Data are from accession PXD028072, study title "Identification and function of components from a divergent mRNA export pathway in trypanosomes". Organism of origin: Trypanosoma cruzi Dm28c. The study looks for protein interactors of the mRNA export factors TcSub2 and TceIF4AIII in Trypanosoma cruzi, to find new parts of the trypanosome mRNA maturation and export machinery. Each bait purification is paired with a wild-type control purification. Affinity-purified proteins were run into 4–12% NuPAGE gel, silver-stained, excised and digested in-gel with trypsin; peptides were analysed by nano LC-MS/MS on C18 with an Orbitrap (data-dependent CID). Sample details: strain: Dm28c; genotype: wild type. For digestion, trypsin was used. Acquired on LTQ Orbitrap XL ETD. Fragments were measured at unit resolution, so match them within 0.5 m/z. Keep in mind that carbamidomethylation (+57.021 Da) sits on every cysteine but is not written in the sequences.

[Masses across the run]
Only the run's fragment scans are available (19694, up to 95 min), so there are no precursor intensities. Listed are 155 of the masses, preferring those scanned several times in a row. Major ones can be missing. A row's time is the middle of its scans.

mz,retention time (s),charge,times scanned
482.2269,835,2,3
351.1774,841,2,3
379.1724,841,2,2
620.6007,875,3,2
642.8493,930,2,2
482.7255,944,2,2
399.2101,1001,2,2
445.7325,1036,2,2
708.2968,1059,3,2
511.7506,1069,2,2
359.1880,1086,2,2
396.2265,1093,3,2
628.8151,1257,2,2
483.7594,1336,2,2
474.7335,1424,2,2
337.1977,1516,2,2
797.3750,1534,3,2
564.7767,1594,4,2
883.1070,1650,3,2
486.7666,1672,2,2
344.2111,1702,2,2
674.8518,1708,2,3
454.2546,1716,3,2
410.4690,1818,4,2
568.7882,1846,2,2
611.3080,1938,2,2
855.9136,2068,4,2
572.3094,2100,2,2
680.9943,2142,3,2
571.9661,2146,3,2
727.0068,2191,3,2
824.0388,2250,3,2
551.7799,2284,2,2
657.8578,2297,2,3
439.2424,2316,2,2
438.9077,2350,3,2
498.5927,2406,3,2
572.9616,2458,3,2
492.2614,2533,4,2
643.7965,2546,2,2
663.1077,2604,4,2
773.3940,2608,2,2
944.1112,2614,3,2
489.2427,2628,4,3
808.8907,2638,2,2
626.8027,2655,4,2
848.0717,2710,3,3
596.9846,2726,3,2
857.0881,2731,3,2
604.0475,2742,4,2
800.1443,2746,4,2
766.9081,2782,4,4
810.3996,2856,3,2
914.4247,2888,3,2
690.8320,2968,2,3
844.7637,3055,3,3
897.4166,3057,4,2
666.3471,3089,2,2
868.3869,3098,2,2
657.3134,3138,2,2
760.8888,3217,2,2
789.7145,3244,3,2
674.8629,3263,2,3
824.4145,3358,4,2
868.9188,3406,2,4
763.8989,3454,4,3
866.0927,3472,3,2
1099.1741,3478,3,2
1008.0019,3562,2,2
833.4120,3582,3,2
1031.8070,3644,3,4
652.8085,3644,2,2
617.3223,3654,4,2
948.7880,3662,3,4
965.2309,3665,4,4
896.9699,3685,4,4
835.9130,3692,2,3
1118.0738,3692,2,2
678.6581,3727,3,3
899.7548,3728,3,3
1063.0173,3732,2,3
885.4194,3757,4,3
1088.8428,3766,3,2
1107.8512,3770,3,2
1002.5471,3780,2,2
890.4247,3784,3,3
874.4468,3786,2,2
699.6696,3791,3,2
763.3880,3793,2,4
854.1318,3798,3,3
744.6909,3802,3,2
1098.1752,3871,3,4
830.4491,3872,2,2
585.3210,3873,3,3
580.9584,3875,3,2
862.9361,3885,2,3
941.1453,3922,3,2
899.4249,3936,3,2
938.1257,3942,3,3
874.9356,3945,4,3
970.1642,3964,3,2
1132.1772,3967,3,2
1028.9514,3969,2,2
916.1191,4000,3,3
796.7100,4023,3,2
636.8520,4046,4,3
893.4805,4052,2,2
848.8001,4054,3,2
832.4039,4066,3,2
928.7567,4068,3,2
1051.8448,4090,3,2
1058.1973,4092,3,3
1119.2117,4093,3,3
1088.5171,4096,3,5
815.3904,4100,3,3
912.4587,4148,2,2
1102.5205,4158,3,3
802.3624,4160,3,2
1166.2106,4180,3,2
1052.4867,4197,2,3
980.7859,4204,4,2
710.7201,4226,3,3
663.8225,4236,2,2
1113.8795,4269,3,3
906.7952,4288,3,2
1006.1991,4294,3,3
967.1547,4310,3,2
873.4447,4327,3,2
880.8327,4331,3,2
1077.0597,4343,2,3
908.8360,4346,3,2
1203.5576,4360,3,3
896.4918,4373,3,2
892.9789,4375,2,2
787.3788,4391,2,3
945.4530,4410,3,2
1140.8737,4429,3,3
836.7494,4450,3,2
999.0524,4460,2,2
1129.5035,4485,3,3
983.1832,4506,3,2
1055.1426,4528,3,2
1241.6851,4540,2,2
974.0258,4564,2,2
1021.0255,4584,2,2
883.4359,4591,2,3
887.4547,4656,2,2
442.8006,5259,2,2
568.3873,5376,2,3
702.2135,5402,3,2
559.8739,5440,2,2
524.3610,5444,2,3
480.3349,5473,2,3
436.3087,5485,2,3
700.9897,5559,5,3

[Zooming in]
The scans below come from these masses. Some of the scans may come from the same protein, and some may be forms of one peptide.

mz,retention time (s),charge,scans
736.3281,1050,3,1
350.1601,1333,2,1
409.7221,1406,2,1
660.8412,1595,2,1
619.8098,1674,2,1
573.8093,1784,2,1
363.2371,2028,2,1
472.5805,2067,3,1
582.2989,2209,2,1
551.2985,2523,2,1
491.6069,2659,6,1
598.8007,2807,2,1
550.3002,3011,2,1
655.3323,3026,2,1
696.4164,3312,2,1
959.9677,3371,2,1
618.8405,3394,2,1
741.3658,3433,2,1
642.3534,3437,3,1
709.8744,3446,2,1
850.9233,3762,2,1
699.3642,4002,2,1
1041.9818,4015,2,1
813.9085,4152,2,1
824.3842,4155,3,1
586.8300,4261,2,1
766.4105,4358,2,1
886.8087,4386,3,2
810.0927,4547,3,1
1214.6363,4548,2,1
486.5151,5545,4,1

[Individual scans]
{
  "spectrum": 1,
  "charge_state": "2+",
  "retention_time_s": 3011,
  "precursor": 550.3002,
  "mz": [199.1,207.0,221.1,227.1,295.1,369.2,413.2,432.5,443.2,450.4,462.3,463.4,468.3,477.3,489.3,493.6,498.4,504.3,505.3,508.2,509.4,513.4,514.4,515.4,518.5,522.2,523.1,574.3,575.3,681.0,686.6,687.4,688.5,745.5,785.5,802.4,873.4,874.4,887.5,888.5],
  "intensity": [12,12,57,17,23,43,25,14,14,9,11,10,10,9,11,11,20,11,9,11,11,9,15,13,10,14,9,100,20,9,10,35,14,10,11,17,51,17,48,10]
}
Likeliest peptide: ILADLPGMNR
Match confidence: 99%
From: Heat shock protein 20 (TCDM_14195, V5BXI2)
Annotation: {"477.3": "y4", "574.3": "y5", "687.4": "y6", "802.4": "y7", "873.4": "y8", "227.1": "b2", "413.2": "b4", "508.2": "b5-H2O", "199.1": "a2", "498.4": "a5", "575.3": "y5 isotope", "688.5": "y6 isotope", "874.4": "y8 isotope"}

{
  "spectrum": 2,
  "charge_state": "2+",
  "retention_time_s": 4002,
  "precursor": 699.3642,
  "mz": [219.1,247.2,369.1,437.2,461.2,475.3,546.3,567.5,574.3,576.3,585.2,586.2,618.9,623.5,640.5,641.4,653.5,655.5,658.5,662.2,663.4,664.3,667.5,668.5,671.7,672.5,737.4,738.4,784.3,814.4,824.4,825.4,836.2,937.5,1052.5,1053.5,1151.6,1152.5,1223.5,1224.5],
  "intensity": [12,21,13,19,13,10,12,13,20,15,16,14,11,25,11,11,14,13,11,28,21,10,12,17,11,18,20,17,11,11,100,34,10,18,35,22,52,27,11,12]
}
Likeliest peptide: FVVDLSNWYVR
Match confidence: 99%
From: isoleucine--tRNA ligase (TCDM_03509, V5BJ49)
Annotation: {"437.2": "y3", "737.4": "y5", "369.1": "y5^2", "824.4": "y6", "937.5": "y7", "1052.5": "y8", "1151.6": "y9", "576.3": "y9^2", "247.2": "b2", "461.2": "b4", "574.3": "b5", "1223.5": "b10", "219.1": "a2", "546.3": "a5", "825.4": "y6 isotope", "1053.5": "y8 isotope", "1152.5": "y9 isotope"}

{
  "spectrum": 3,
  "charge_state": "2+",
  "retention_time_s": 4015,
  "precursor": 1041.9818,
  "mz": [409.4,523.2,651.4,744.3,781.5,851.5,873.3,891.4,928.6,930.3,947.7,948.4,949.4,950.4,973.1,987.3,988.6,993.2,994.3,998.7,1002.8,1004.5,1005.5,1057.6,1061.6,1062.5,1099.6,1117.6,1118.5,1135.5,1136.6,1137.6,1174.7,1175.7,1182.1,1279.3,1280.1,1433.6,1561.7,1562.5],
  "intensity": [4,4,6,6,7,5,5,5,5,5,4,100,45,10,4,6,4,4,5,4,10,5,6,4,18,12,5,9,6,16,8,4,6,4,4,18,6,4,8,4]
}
Likeliest peptide: EDFSTAEELLPSIEMSER
Match confidence: 90%
From: Coatomer subunit beta' (TCDM_07381, V5AUU0)
Annotation: {"851.5": "y7", "948.4": "y8", "1061.6": "y9", "1174.7": "y10", "1135.5": "b10", "1561.7": "b14", "891.4": "b8-H2O", "1004.5": "b9-H2O", "1117.6": "b10-H2O", "949.4": "y8 isotope", "1062.5": "y9 isotope", "1118.5": "b10-H2O isotope", "1136.6": "b10 isotope", "1175.7": "y10 isotope", "1562.5": "b14 isotope"}

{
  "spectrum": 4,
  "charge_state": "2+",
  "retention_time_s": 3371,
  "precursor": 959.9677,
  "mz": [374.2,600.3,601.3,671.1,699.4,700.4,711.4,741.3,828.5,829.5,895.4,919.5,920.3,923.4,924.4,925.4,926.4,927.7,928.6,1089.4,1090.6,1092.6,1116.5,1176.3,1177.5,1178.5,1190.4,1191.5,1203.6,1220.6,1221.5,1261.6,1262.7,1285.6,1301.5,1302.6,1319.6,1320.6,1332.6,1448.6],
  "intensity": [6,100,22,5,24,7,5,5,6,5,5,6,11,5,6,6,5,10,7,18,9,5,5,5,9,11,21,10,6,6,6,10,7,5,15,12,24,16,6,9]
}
Likeliest peptide: VWSVDAATFNEVPEAQR
Match confidence: 99%
From: Immunodominant antigen (TCDM_05424, V5AYZ2)
Annotation: {"374.2": "y3", "600.3": "y5", "699.4": "y6", "828.5": "y7", "1089.4": "y9", "1190.4": "y10", "1261.6": "y11", "1332.6": "y12", "1220.6": "b11", "1319.6": "b12", "924.4": "y8-H2O", "711.4": "b7-H2O", "1203.6": "b11-NH3", "1301.5": "b12-H2O", "601.3": "y5 isotope", "700.4": "y6 isotope", "1090.6": "y9 isotope", "1191.5": "y10 isotope", "1221.5": "b11 isotope", "1262.7": "y11 isotope", "1320.6": "b12 isotope"}

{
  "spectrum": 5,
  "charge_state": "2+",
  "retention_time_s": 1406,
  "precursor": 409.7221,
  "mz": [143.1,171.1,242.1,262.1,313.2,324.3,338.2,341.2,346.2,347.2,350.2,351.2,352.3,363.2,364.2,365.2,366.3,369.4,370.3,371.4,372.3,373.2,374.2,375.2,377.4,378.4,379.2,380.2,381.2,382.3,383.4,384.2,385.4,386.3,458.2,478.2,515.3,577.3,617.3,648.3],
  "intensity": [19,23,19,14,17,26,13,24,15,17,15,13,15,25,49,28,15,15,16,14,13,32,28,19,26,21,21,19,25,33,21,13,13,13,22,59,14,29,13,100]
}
Likeliest peptide: AVAVSESR
Match confidence: 99%
From: Uncharacterized protein (TCDM_00045, V5DUI0)
Annotation: {"262.1": "y2", "478.2": "y4", "577.3": "y5", "648.3": "y6", "171.1": "b2", "242.1": "b3", "341.2": "b4", "143.1": "a2"}

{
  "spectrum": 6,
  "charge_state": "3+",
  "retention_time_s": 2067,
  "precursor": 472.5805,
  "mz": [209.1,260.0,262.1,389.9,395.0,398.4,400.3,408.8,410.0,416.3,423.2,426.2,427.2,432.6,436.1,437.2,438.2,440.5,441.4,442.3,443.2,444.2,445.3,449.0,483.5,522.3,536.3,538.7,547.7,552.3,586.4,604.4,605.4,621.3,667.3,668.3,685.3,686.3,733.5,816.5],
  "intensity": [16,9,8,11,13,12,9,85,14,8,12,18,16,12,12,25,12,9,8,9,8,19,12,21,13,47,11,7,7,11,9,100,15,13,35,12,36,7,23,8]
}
Likeliest peptide: AHLEGLKDDYVR
Match confidence: 99%
From: Uncharacterized protein (TCDM_03251, V5BP48)
Annotation: {"437.2": "y3", "552.3": "y4", "667.3": "y5", "398.4": "y6^2", "483.5": "y8^2", "547.7": "y9^2", "604.4": "y10^2", "209.1": "b2", "423.2": "a4", "621.3": "b6 or b11^2", "668.3": "y5 isotope"}

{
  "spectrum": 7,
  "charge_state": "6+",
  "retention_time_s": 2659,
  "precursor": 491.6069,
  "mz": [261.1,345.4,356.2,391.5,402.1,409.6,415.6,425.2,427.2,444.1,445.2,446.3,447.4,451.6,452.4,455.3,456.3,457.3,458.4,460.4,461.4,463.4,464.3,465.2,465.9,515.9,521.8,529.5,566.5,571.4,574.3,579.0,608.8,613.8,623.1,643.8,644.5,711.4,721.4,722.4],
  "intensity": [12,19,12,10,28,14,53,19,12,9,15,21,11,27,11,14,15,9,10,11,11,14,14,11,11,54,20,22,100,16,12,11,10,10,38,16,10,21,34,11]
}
Likeliest peptide: not identified

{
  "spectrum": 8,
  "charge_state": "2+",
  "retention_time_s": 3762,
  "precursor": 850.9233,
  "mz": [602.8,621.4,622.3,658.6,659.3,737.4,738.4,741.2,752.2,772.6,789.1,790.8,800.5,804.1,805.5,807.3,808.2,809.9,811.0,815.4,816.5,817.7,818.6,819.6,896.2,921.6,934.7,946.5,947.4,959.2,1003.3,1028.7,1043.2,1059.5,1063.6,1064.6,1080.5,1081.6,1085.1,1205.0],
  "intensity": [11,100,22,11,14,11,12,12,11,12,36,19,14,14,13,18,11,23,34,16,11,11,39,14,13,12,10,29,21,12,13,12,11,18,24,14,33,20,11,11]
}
Likeliest peptide: NNLGDQLDPIPWYR
Match confidence: 60%
From: Helicase (TCDM_03368, V5BTH4), if the peptide is right
Annotation: {"621.4": "y4", "946.5": "y7", "1059.5": "y8", "1080.5": "b10", "738.4": "b7-NH3", "622.3": "y4 isotope", "947.4": "y7 isotope", "1081.6": "b10 isotope"}

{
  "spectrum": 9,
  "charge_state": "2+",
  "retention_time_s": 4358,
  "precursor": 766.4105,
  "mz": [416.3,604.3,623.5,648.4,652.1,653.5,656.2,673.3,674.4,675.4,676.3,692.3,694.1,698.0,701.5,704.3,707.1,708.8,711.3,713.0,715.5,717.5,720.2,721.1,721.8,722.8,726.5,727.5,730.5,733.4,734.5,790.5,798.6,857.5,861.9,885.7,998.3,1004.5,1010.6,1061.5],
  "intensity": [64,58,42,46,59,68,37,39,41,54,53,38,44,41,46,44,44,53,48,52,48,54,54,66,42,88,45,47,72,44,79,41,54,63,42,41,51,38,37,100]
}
Likeliest peptide: DIELGFIQEALQR
Match confidence: 98%
From: Helicase (TCDM_03368, V5BTH4)
Annotation: {"416.3": "y3", "857.5": "y7", "1004.5": "y8", "1061.5": "y9", "675.4": "b6"}

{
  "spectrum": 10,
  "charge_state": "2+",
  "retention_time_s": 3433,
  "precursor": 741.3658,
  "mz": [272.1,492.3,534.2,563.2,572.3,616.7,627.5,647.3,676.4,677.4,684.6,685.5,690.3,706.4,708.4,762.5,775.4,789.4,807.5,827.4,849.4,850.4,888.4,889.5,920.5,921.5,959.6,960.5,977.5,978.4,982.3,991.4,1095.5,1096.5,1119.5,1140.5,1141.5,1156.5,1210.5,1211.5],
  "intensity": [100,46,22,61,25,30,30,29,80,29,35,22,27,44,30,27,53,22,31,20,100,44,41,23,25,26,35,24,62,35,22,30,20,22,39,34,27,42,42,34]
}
Likeliest peptide: EVLYQSDLFDPR
Match confidence: 99%
From: Eukaryotic peptide chain release factor subunit 1 (TCDM_04483, V5BGE7)
Annotation: {"272.1": "y2", "534.2": "y4", "647.3": "y5", "762.5": "y6", "849.4": "y7", "977.5": "y8", "1140.5": "y9", "627.5": "y10^2", "1095.5": "b9", "1210.5": "b10", "850.4": "y7 isotope", "978.4": "y8 isotope", "1141.5": "y9 isotope", "1211.5": "b10 isotope"}

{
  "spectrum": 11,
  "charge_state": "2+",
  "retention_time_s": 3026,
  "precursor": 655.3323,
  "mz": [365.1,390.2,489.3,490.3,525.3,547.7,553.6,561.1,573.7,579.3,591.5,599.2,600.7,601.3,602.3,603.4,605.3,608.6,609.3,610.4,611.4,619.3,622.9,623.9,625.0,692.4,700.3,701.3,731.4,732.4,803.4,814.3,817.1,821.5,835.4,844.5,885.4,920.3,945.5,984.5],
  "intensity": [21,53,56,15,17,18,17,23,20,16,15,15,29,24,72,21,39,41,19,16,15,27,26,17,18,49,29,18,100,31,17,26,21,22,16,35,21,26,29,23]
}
Likeliest peptide: FGCTLELVTNR
Match confidence: 99%
From: Eukaryotic peptide chain release factor subunit 1 (TCDM_04483, V5BGE7)
Annotation: {"390.2": "y3", "489.3": "y4", "602.3": "y5", "731.4": "y6", "844.5": "y7", "945.5": "y8", "553.6": "y9^2", "365.1": "b3", "579.3": "b5", "821.5": "b7", "920.3": "b8", "803.4": "b7-H2O", "490.3": "y4 isotope", "603.4": "y5 isotope", "732.4": "y6 isotope"}

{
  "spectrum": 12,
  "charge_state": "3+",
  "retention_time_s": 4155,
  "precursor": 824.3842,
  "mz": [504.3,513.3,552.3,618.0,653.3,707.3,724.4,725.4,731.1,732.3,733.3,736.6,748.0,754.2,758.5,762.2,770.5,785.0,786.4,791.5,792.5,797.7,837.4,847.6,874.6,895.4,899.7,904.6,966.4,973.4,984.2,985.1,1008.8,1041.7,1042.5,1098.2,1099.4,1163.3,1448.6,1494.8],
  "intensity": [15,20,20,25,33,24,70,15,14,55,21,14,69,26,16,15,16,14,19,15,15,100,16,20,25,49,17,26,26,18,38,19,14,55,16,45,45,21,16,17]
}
Likeliest peptide: TQNEIEEENFVDWLATNYQK
Match confidence: 90%
From: Eukaryotic peptide chain release factor subunit 1 (TCDM_04483, V5BGE7)
Annotation: {"552.3": "y4", "653.3": "y5", "724.4": "y6", "837.4": "y7", "973.4": "b8", "618.0": "b10^2", "1448.6": "b12", "874.6": "b14^2", "1163.3": "b19^2", "707.3": "y6-NH3", "725.4": "y6 isotope"}

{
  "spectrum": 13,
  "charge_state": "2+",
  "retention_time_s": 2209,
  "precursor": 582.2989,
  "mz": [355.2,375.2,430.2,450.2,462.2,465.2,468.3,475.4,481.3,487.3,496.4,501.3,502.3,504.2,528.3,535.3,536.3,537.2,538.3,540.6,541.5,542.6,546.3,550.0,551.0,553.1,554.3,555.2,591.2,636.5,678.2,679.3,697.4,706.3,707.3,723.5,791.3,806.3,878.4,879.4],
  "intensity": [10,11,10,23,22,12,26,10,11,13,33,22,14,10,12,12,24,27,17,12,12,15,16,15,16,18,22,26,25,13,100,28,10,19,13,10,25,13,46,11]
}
Likeliest peptide: ATISLSESAER
Match confidence: 99%
From: Coatomer subunit beta' (TCDM_07381, V5AUU0)
Annotation: {"375.2": "y3", "462.2": "y4", "591.2": "y5", "678.2": "y6", "791.3": "y7", "878.4": "y8", "496.4": "y9^2", "355.2": "b4-H2O", "468.3": "b5-H2O", "555.2": "b6-H2O", "679.3": "y6 isotope", "879.4": "y8 isotope"}

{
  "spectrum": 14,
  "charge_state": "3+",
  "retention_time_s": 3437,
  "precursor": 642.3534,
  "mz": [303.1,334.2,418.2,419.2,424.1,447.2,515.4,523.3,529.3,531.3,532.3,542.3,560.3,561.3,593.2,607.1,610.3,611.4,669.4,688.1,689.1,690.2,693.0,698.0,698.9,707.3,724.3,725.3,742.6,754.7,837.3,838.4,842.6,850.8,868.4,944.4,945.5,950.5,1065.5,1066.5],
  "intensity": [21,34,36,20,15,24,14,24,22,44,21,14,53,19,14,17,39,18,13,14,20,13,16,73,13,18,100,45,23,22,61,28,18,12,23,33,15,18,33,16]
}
Likeliest peptide: LQTVVQAQLGENLLDQR
Match confidence: 99%
From: Uncharacterized protein (TCDM_00045, V5DUI0)
Annotation: {"303.1": "y2", "418.2": "y3", "531.3": "y4", "944.4": "y8", "529.3": "y9^2", "593.2": "y10^2", "693.0": "y12^2", "742.6": "y13^2", "842.6": "y15^2", "669.4": "b6", "868.4": "b8", "698.0": "b13^2", "754.7": "b14^2", "424.1": "b4-H2O", "523.3": "b5-H2O", "689.1": "b13-H2O^2", "532.3": "y4 isotope", "945.5": "y8 isotope"}

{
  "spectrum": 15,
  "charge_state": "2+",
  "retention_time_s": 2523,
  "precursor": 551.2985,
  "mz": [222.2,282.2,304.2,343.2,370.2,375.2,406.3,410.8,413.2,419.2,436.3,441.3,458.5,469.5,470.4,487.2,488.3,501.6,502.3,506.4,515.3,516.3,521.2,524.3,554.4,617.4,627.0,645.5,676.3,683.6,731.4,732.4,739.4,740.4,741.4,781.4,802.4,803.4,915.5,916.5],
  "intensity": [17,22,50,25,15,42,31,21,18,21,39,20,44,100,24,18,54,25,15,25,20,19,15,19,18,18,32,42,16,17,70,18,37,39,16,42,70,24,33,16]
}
Likeliest peptide: VSLANEIAER
Match confidence: 99%
From: Coatomer subunit beta' (TCDM_07381, V5AUU0)
Annotation: {"304.2": "y2", "375.2": "y3", "488.3": "y4", "617.4": "y5", "731.4": "y6", "802.4": "y7", "915.5": "y8", "458.5": "y8^2", "282.2": "b3-H2O", "781.4": "b8-NH3", "343.2": "a4", "732.4": "y6 isotope", "803.4": "y7 isotope", "916.5": "y8 isotope"}

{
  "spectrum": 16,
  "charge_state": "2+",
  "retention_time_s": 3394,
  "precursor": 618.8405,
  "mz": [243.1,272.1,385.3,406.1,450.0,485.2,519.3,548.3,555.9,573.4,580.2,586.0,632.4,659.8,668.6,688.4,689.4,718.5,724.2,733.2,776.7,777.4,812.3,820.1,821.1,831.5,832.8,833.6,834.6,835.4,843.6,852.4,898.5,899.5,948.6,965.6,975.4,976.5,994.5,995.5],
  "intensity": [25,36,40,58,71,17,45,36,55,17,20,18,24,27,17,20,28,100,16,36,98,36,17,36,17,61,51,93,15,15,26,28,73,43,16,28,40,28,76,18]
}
Likeliest peptide: NQYLLGYLPR
Match confidence: 99%
From: Coatomer subunit beta' (TCDM_07381, V5AUU0)
Annotation: {"272.1": "y2", "385.3": "y3", "548.3": "y4", "718.5": "y6", "831.5": "y7", "994.5": "y8", "243.1": "b2", "406.1": "b3", "519.3": "b4", "632.4": "b5", "689.4": "b6", "852.4": "b7", "965.6": "b8", "948.6": "b8-NH3", "995.5": "y8 isotope"}

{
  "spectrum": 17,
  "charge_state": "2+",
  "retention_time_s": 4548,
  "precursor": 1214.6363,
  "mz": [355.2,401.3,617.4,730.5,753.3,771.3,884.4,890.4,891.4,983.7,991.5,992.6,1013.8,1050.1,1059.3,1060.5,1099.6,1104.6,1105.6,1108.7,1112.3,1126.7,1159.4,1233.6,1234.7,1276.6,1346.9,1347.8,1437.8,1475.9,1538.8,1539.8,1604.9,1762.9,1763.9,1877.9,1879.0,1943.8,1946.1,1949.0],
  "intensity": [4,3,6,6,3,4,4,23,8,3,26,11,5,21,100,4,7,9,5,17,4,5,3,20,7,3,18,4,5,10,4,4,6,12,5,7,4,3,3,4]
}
Likeliest peptide: VLVPAADGTEEIELTCITDILR
Match confidence: 99%
From: DJ-1/PfpI domain-containing protein (TCDM_01533, V5DQT9)
Annotation: {"401.3": "y3", "617.4": "y5", "730.5": "y6", "890.4": "y7", "991.5": "y8", "1104.6": "y9", "1233.6": "y10", "1346.9": "y11", "1475.9": "y12", "1604.9": "y13", "1762.9": "y15", "1877.9": "y16", "1949.0": "y17", "1059.3": "y19^2", "1108.7": "y20^2", "1437.8": "b14", "1538.8": "b15", "1050.1": "y19-H2O^2", "1099.6": "y20-H2O^2", "891.4": "y7 isotope", "992.6": "y8 isotope", "1105.6": "y9 isotope", "1234.7": "y10 isotope", "1347.8": "y11 isotope", "1539.8": "b15 isotope", "1763.9": "y15 isotope", "1879.0": "y16 isotope"}

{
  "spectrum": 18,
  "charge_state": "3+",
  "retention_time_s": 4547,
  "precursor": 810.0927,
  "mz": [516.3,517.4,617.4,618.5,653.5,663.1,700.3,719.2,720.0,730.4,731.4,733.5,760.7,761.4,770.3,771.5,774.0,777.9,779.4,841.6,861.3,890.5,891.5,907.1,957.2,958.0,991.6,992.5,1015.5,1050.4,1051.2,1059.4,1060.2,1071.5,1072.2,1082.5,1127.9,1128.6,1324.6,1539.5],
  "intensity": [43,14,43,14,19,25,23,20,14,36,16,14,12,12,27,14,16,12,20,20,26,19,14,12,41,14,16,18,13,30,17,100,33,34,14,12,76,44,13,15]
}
Same neutral mass as scan 17, in a different charge state and at about the same time. Shared peaks include that scan's y5, y6, y7, y8 and y19^2.
Likeliest peptide: VLVPAADGTEEIELTCITDILR
Match confidence: 90%
From: DJ-1/PfpI domain-containing protein (TCDM_01533, V5DQT9)
Annotation: {"516.3": "y4", "617.4": "y5", "730.4": "y6", "890.5": "y7", "991.6": "y8", "1059.4": "y19^2", "1082.5": "b11", "1324.6": "b13", "663.1": "b13^2", "719.2": "b14^2", "770.3": "b15^2", "957.2": "b18^2", "1071.5": "b20^2", "1127.9": "b21^2", "517.4": "y4 isotope", "618.5": "y5 isotope", "731.4": "y6 isotope"}

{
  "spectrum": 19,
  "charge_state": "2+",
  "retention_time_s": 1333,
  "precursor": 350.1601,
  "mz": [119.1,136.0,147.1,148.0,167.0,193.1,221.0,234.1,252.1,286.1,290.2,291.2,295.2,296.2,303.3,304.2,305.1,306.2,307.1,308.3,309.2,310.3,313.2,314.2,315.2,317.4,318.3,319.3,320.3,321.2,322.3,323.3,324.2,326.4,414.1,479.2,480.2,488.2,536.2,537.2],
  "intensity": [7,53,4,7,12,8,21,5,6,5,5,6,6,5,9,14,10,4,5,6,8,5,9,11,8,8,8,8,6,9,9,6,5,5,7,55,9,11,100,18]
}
Likeliest peptide: unidentified

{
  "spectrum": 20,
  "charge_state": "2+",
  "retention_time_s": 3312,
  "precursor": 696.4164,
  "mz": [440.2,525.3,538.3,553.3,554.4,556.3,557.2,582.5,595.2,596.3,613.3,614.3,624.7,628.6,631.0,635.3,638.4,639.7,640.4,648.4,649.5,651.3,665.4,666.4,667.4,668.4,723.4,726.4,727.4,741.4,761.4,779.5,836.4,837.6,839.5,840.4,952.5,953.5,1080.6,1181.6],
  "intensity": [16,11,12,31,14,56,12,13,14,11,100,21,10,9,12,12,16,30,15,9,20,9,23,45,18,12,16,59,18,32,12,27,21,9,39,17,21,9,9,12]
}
Likeliest peptide: IPTGALLLGPPGTGK
Match confidence: 99%
From: ATP-dependent zinc metallopeptidase (TCDM_10143, V5B3P7)
Annotation: {"556.3": "y6", "613.3": "y7", "726.4": "y8", "839.5": "y9", "952.5": "y10", "1080.6": "y12", "1181.6": "y13", "440.2": "b5", "553.3": "b6", "666.4": "b7", "779.5": "b8", "836.4": "b9", "538.3": "y6-H2O", "648.4": "b7-H2O", "761.4": "b8-H2O", "525.3": "a6", "638.4": "a7", "554.4": "b6 isotope", "557.2": "y6 isotope", "614.3": "y7 isotope", "667.4": "b7 isotope", "727.4": "y8 isotope", "840.4": "y9 isotope", "953.5": "y10 isotope"}

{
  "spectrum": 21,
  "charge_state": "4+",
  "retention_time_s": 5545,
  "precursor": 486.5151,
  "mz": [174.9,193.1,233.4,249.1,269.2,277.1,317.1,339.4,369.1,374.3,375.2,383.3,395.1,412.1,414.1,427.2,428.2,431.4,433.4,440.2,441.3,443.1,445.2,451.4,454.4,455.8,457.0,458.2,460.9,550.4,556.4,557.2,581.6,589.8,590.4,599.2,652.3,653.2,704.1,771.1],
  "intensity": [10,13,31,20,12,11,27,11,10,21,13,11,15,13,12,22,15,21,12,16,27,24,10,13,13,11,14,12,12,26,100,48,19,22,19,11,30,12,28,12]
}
Likeliest peptide: not identified

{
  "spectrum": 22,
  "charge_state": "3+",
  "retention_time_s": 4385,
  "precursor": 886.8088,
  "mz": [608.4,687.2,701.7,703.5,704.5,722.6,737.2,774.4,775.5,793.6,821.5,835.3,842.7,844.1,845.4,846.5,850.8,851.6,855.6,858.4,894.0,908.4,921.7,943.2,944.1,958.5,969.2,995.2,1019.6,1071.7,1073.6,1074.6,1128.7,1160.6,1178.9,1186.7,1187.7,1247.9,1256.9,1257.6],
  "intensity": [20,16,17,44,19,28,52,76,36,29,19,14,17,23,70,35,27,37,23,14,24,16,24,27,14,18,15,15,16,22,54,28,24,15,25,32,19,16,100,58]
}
Likeliest peptide: VVDVAHPGDVGLNQAIDLAADALTGVK
Match confidence: 99%
From: Eukaryotic peptide chain release factor subunit 1 (TCDM_04483, V5BGE7)
Annotation: {"703.5": "y7", "774.4": "y8", "845.4": "y9", "958.5": "y10", "1073.6": "y11", "1186.7": "y12", "1257.6": "y13", "835.3": "y17^2", "1019.6": "y21^2", "737.2": "b15^2", "793.6": "b16^2", "943.2": "b19^2", "1071.7": "b22^2", "1178.9": "b24^2", "1256.9": "b26^2", "704.5": "y7 isotope", "846.5": "y9 isotope", "1074.6": "y11 isotope", "1187.7": "y12 isotope"}

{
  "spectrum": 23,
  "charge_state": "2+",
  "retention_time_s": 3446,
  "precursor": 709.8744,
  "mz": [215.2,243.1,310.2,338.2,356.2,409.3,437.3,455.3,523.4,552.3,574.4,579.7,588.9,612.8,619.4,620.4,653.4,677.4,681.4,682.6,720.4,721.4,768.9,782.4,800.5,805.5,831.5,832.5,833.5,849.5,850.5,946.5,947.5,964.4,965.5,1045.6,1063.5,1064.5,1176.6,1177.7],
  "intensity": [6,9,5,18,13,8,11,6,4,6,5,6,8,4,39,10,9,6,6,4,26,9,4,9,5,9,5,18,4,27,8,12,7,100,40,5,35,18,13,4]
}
Likeliest peptide: ELLVDETPFVEK
Match confidence: 99%
From: DJ-1/PfpI domain-containing protein (TCDM_01533, V5DQT9)
Annotation: {"619.4": "y5", "720.4": "y6", "849.5": "y7", "964.4": "y8", "1063.5": "y9", "1176.6": "y10", "588.9": "y10^2", "243.1": "b2", "356.2": "b3", "455.3": "b4", "800.5": "b7", "831.5": "y7-H2O", "946.5": "y8-H2O", "1045.6": "y9-H2O", "523.4": "y9-H2O^2", "338.2": "b3-H2O", "437.3": "b4-H2O", "552.3": "b5-H2O", "681.4": "b6-H2O", "782.4": "b7-H2O", "215.2": "a2", "620.4": "y5 isotope", "721.4": "y6 isotope", "850.5": "y7 isotope", "965.5": "y8 isotope", "1064.5": "y9 isotope", "1177.7": "y10 isotope"}

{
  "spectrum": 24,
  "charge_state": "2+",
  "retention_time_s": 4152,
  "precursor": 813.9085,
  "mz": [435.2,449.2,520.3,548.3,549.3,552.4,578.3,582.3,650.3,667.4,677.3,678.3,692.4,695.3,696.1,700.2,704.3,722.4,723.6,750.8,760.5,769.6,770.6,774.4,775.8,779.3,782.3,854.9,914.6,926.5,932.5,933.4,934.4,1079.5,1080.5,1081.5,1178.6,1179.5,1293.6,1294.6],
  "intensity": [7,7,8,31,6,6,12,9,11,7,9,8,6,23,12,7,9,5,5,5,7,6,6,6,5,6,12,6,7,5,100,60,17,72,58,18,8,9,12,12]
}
Likeliest peptide: GYIDVFPIDMSIEK
Match confidence: 90%
From: Elongation factor G, mitochondrial (C4B63_13g192, A0A2V2VPP4)
Annotation: {"722.4": "y6", "932.5": "y8", "1079.5": "y9", "1178.6": "y10", "1293.6": "y11", "449.2": "b4", "548.3": "b5", "695.3": "b6", "677.3": "b6-H2O", "774.4": "b7-H2O", "520.3": "a5", "667.4": "a6", "704.3": "y6-H2O or y12^2", "549.3": "b5 isotope", "696.1": "b6 isotope", "933.4": "y8 isotope", "1080.5": "y9 isotope", "1294.6": "y11 isotope"}

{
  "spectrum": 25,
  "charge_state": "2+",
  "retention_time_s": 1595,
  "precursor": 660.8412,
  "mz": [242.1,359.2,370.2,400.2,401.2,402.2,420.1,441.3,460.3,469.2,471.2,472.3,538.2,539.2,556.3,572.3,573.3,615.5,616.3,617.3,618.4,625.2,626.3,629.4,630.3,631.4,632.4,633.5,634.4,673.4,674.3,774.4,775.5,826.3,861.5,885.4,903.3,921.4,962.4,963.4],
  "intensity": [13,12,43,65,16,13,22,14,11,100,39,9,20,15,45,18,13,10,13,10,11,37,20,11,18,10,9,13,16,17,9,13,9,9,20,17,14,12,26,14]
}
Likeliest peptide: STAVTSTTTAPQR
Match confidence: 99%
From: Immunodominant antigen (TCDM_05424, V5AYZ2)
Annotation: {"400.2": "y3", "471.2": "y4", "572.3": "y5", "673.4": "y6", "774.4": "y7", "861.5": "y8", "962.4": "y9", "359.2": "b4", "460.3": "b5", "921.4": "b10", "242.1": "b3-H2O", "630.3": "b7-H2O", "401.2": "y3 isotope", "472.3": "y4 isotope", "674.3": "y6 isotope", "963.4": "y9 isotope"}

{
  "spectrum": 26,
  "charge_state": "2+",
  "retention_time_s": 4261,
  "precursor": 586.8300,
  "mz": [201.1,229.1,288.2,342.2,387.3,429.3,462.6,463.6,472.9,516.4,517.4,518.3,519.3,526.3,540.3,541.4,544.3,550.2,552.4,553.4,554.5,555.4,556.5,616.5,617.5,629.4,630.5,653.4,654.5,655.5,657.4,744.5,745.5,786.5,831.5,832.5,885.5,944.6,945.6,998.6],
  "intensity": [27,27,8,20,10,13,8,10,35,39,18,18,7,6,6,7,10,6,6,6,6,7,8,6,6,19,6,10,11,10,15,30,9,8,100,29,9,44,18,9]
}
Likeliest peptide: DLLSDIEVLR
Match confidence: 99%
From: Uncharacterized protein (TCDM_00045, V5DUI0)
Annotation: {"288.2": "y2", "387.3": "y3", "516.4": "y4", "629.4": "y5", "744.5": "y6", "831.5": "y7", "944.6": "y8", "472.9": "y8^2", "229.1": "b2", "342.2": "b3", "429.3": "b4", "544.3": "b5", "657.4": "b6", "786.5": "b7", "885.5": "b8", "998.6": "b9", "526.3": "b5-H2O", "201.1": "a2", "517.4": "y4 isotope", "630.5": "y5 isotope", "745.5": "y6 isotope", "832.5": "y7 isotope", "945.6": "y8 isotope"}

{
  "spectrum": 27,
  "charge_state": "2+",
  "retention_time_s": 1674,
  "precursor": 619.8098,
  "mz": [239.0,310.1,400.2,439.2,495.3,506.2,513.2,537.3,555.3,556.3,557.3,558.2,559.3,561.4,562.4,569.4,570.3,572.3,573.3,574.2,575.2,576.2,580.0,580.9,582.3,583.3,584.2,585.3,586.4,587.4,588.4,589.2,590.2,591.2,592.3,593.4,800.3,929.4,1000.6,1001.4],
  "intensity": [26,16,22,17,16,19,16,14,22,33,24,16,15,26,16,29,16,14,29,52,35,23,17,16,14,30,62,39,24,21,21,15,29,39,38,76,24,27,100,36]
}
Likeliest peptide: THAETDALGAPR
Match confidence: 99%
From: Uncharacterized protein (TCDM_00045, V5DUI0)
Annotation: {"400.2": "y4", "513.2": "y5", "584.2": "y6", "800.3": "y8", "929.4": "y9", "1000.6": "y10", "569.4": "y11^2", "239.0": "b2", "310.1": "b3", "439.2": "b4", "495.3": "y5-H2O", "1001.4": "y10 isotope"}

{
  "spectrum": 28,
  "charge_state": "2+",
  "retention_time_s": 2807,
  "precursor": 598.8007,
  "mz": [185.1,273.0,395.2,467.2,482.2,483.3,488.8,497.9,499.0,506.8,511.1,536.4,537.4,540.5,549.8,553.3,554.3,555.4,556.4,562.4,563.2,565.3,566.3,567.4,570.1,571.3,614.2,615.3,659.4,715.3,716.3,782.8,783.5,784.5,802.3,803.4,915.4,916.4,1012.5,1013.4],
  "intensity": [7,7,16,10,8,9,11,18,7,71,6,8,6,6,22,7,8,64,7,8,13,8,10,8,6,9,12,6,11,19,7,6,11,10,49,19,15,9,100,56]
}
Likeliest peptide: SPPLSTFYER
Match confidence: 99%
From: Putative 3-Beta-hydroxysteroid-delta(8), delta(7)-isomerase (C4B63_35g168, A0A2V2V930)
Annotation: {"467.2": "y3", "614.2": "y4", "715.3": "y5", "802.3": "y6", "915.4": "y7", "1012.5": "y8", "506.8": "y8^2", "555.4": "y9^2", "185.1": "b2", "395.2": "b4", "482.2": "b5", "497.9": "y8-H2O^2", "565.3": "b6-H2O", "615.3": "y4 isotope", "716.3": "y5 isotope", "803.4": "y6 isotope", "916.4": "y7 isotope", "1013.4": "y8 isotope"}

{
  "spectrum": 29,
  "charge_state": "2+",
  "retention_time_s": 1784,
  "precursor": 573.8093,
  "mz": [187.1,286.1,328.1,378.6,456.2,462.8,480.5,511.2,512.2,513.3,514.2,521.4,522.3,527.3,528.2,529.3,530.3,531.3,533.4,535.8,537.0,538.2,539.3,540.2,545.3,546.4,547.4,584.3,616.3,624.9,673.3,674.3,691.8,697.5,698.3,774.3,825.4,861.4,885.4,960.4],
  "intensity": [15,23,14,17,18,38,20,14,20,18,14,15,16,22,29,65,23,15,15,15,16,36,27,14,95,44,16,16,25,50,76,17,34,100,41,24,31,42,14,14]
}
Likeliest peptide: SVVSTGAPATTR
Match confidence: 99%
From: Immunodominant antigen (TCDM_05424, V5AYZ2)
Annotation: {"545.3": "y5", "616.3": "y6", "673.3": "y7", "774.3": "y8", "861.4": "y9", "960.4": "y10", "187.1": "b2", "286.1": "b3", "527.3": "y5-H2O", "528.2": "y5-NH3", "521.4": "y11-H2O^2", "456.2": "b5-H2O", "584.3": "b7-H2O", "546.4": "y5 isotope", "674.3": "y7 isotope"}

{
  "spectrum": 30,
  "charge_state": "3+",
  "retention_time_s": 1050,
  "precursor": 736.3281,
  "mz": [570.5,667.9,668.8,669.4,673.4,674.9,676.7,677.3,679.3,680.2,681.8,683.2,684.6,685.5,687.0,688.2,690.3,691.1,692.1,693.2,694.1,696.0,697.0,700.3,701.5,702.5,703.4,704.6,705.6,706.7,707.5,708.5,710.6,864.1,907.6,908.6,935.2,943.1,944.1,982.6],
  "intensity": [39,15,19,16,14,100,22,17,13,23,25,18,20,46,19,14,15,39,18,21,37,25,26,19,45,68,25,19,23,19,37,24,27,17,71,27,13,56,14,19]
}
Likeliest peptide: ANHASGQSEADGSKNDGAEHPK
Match confidence: 60%
From: Uncharacterized protein (TCDM_03251, V5BP48), if the peptide is right
Annotation: {"570.5": "y11^2", "864.1": "y17^2", "907.6": "y18^2", "943.1": "y19^2", "674.9": "y20^3", "982.6": "b20^2"}

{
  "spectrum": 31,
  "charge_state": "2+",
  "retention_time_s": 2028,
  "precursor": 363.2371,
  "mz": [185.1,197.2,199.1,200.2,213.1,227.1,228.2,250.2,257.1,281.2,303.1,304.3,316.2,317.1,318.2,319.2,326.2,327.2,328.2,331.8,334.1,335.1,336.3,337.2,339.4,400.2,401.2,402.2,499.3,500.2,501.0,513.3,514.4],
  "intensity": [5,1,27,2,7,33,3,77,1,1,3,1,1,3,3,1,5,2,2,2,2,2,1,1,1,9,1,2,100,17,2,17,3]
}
Likeliest peptide: no confident match

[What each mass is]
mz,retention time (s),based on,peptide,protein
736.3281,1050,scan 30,ANHASGQSEADGSKNDGAEHPK (uncertain),"Uncharacterized protein (V5BP48), if the peptide is right"
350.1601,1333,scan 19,not assigned,-
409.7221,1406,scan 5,AVAVSESR,Uncharacterized protein (V5DUI0)
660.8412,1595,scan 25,STAVTSTTTAPQR,Immunodominant antigen (V5AYZ2)
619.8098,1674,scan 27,THAETDALGAPR,Uncharacterized protein (V5DUI0)
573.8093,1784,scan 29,SVVSTGAPATTR,Immunodominant antigen (V5AYZ2)
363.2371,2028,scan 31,not assigned,-
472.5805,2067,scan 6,AHLEGLKDDYVR,Uncharacterized protein (V5BP48)
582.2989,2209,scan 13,ATISLSESAER,Coatomer subunit beta' (V5AUU0)
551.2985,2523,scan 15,VSLANEIAER,Coatomer subunit beta' (V5AUU0)
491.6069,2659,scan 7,not assigned,-
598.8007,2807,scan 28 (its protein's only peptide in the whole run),SPPLSTFYER,"Putative 3-Beta-hydroxysteroid-delta(8), delta(7)-isomerase (A0A2V2V930) (rests on one peptide)"
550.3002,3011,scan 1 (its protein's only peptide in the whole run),ILADLPGMNR,Heat shock protein 20 (V5BXI2) (rests on one peptide)
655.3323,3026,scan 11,FGCTLELVTNR,Eukaryotic peptide chain release factor subunit 1 (V5BGE7)
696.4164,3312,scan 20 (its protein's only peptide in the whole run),IPTGALLLGPPGTGK,ATP-dependent zinc metallopeptidase (V5B3P7) (rests on one peptide)
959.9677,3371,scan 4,VWSVDAATFNEVPEAQR,Immunodominant antigen (V5AYZ2)
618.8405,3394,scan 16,NQYLLGYLPR,Coatomer subunit beta' (V5AUU0)
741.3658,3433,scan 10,EVLYQSDLFDPR,Eukaryotic peptide chain release factor subunit 1 (V5BGE7)
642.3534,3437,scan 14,LQTVVQAQLGENLLDQR,Uncharacterized protein (V5DUI0)
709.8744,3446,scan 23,ELLVDETPFVEK,DJ-1/PfpI domain-containing protein (V5DQT9)
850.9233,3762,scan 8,NNLGDQLDPIPWYR (uncertain),"Helicase (V5BTH4), if the peptide is right"
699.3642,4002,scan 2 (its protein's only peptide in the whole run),FVVDLSNWYVR,isoleucine--tRNA ligase (V5BJ49) (rests on one peptide)
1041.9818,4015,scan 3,EDFSTAEELLPSIEMSER,Coatomer subunit beta' (V5AUU0)
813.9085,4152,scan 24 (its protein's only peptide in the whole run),GYIDVFPIDMSIEK,"Elongation factor G, mitochondrial (A0A2V2VPP4) (rests on one peptide)"
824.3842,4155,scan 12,TQNEIEEENFVDWLATNYQK,Eukaryotic peptide chain release factor subunit 1 (V5BGE7)
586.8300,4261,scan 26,DLLSDIEVLR,Uncharacterized protein (V5DUI0)
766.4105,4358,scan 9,DIELGFIQEALQR,Helicase (V5BTH4)
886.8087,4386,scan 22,VVDVAHPGDVGLNQAIDLAADALTGVK,Eukaryotic peptide chain release factor subunit 1 (V5BGE7)
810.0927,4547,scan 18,VLVPAADGTEEIELTCITDILR,DJ-1/PfpI domain-containing protein (V5DQT9)
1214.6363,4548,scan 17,VLVPAADGTEEIELTCITDILR,DJ-1/PfpI domain-containing protein (V5DQT9)
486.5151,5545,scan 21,not assigned,-

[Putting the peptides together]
- Scans 3, 13, 15 and 16: 4 peptides of Coatomer subunit beta' (TCDM_07381, V5AUU0). These scans cover residues 425-435, 563-572, 604-621 and 657-666 of its 909 residues.
- Scans 4, 25 and 29: 3 peptides of Immunodominant antigen (TCDM_05424, V5AYZ2). These scans cover residues 20-36 and 445-469 of its 915 residues.
- Scans 5, 14, 26 and 27: 4 peptides of Uncharacterized protein (TCDM_00045, V5DUI0). These scans cover residues 58-69, 130-146, 149-158 and 181-188 of its 247 residues.
- Scans 10, 11, 12 and 22: 4 peptides of Eukaryotic peptide chain release factor subunit 1 (TCDM_04483, V5BGE7). These scans cover residues 235-246, 254-280 and 368-398 of its 452 residues.
- Scans 17, 18 and 23: 2 peptides of DJ-1/PfpI domain-containing protein (TCDM_01533, V5DQT9). These scans cover residues 90-111 and 267-278 of its 283 residues.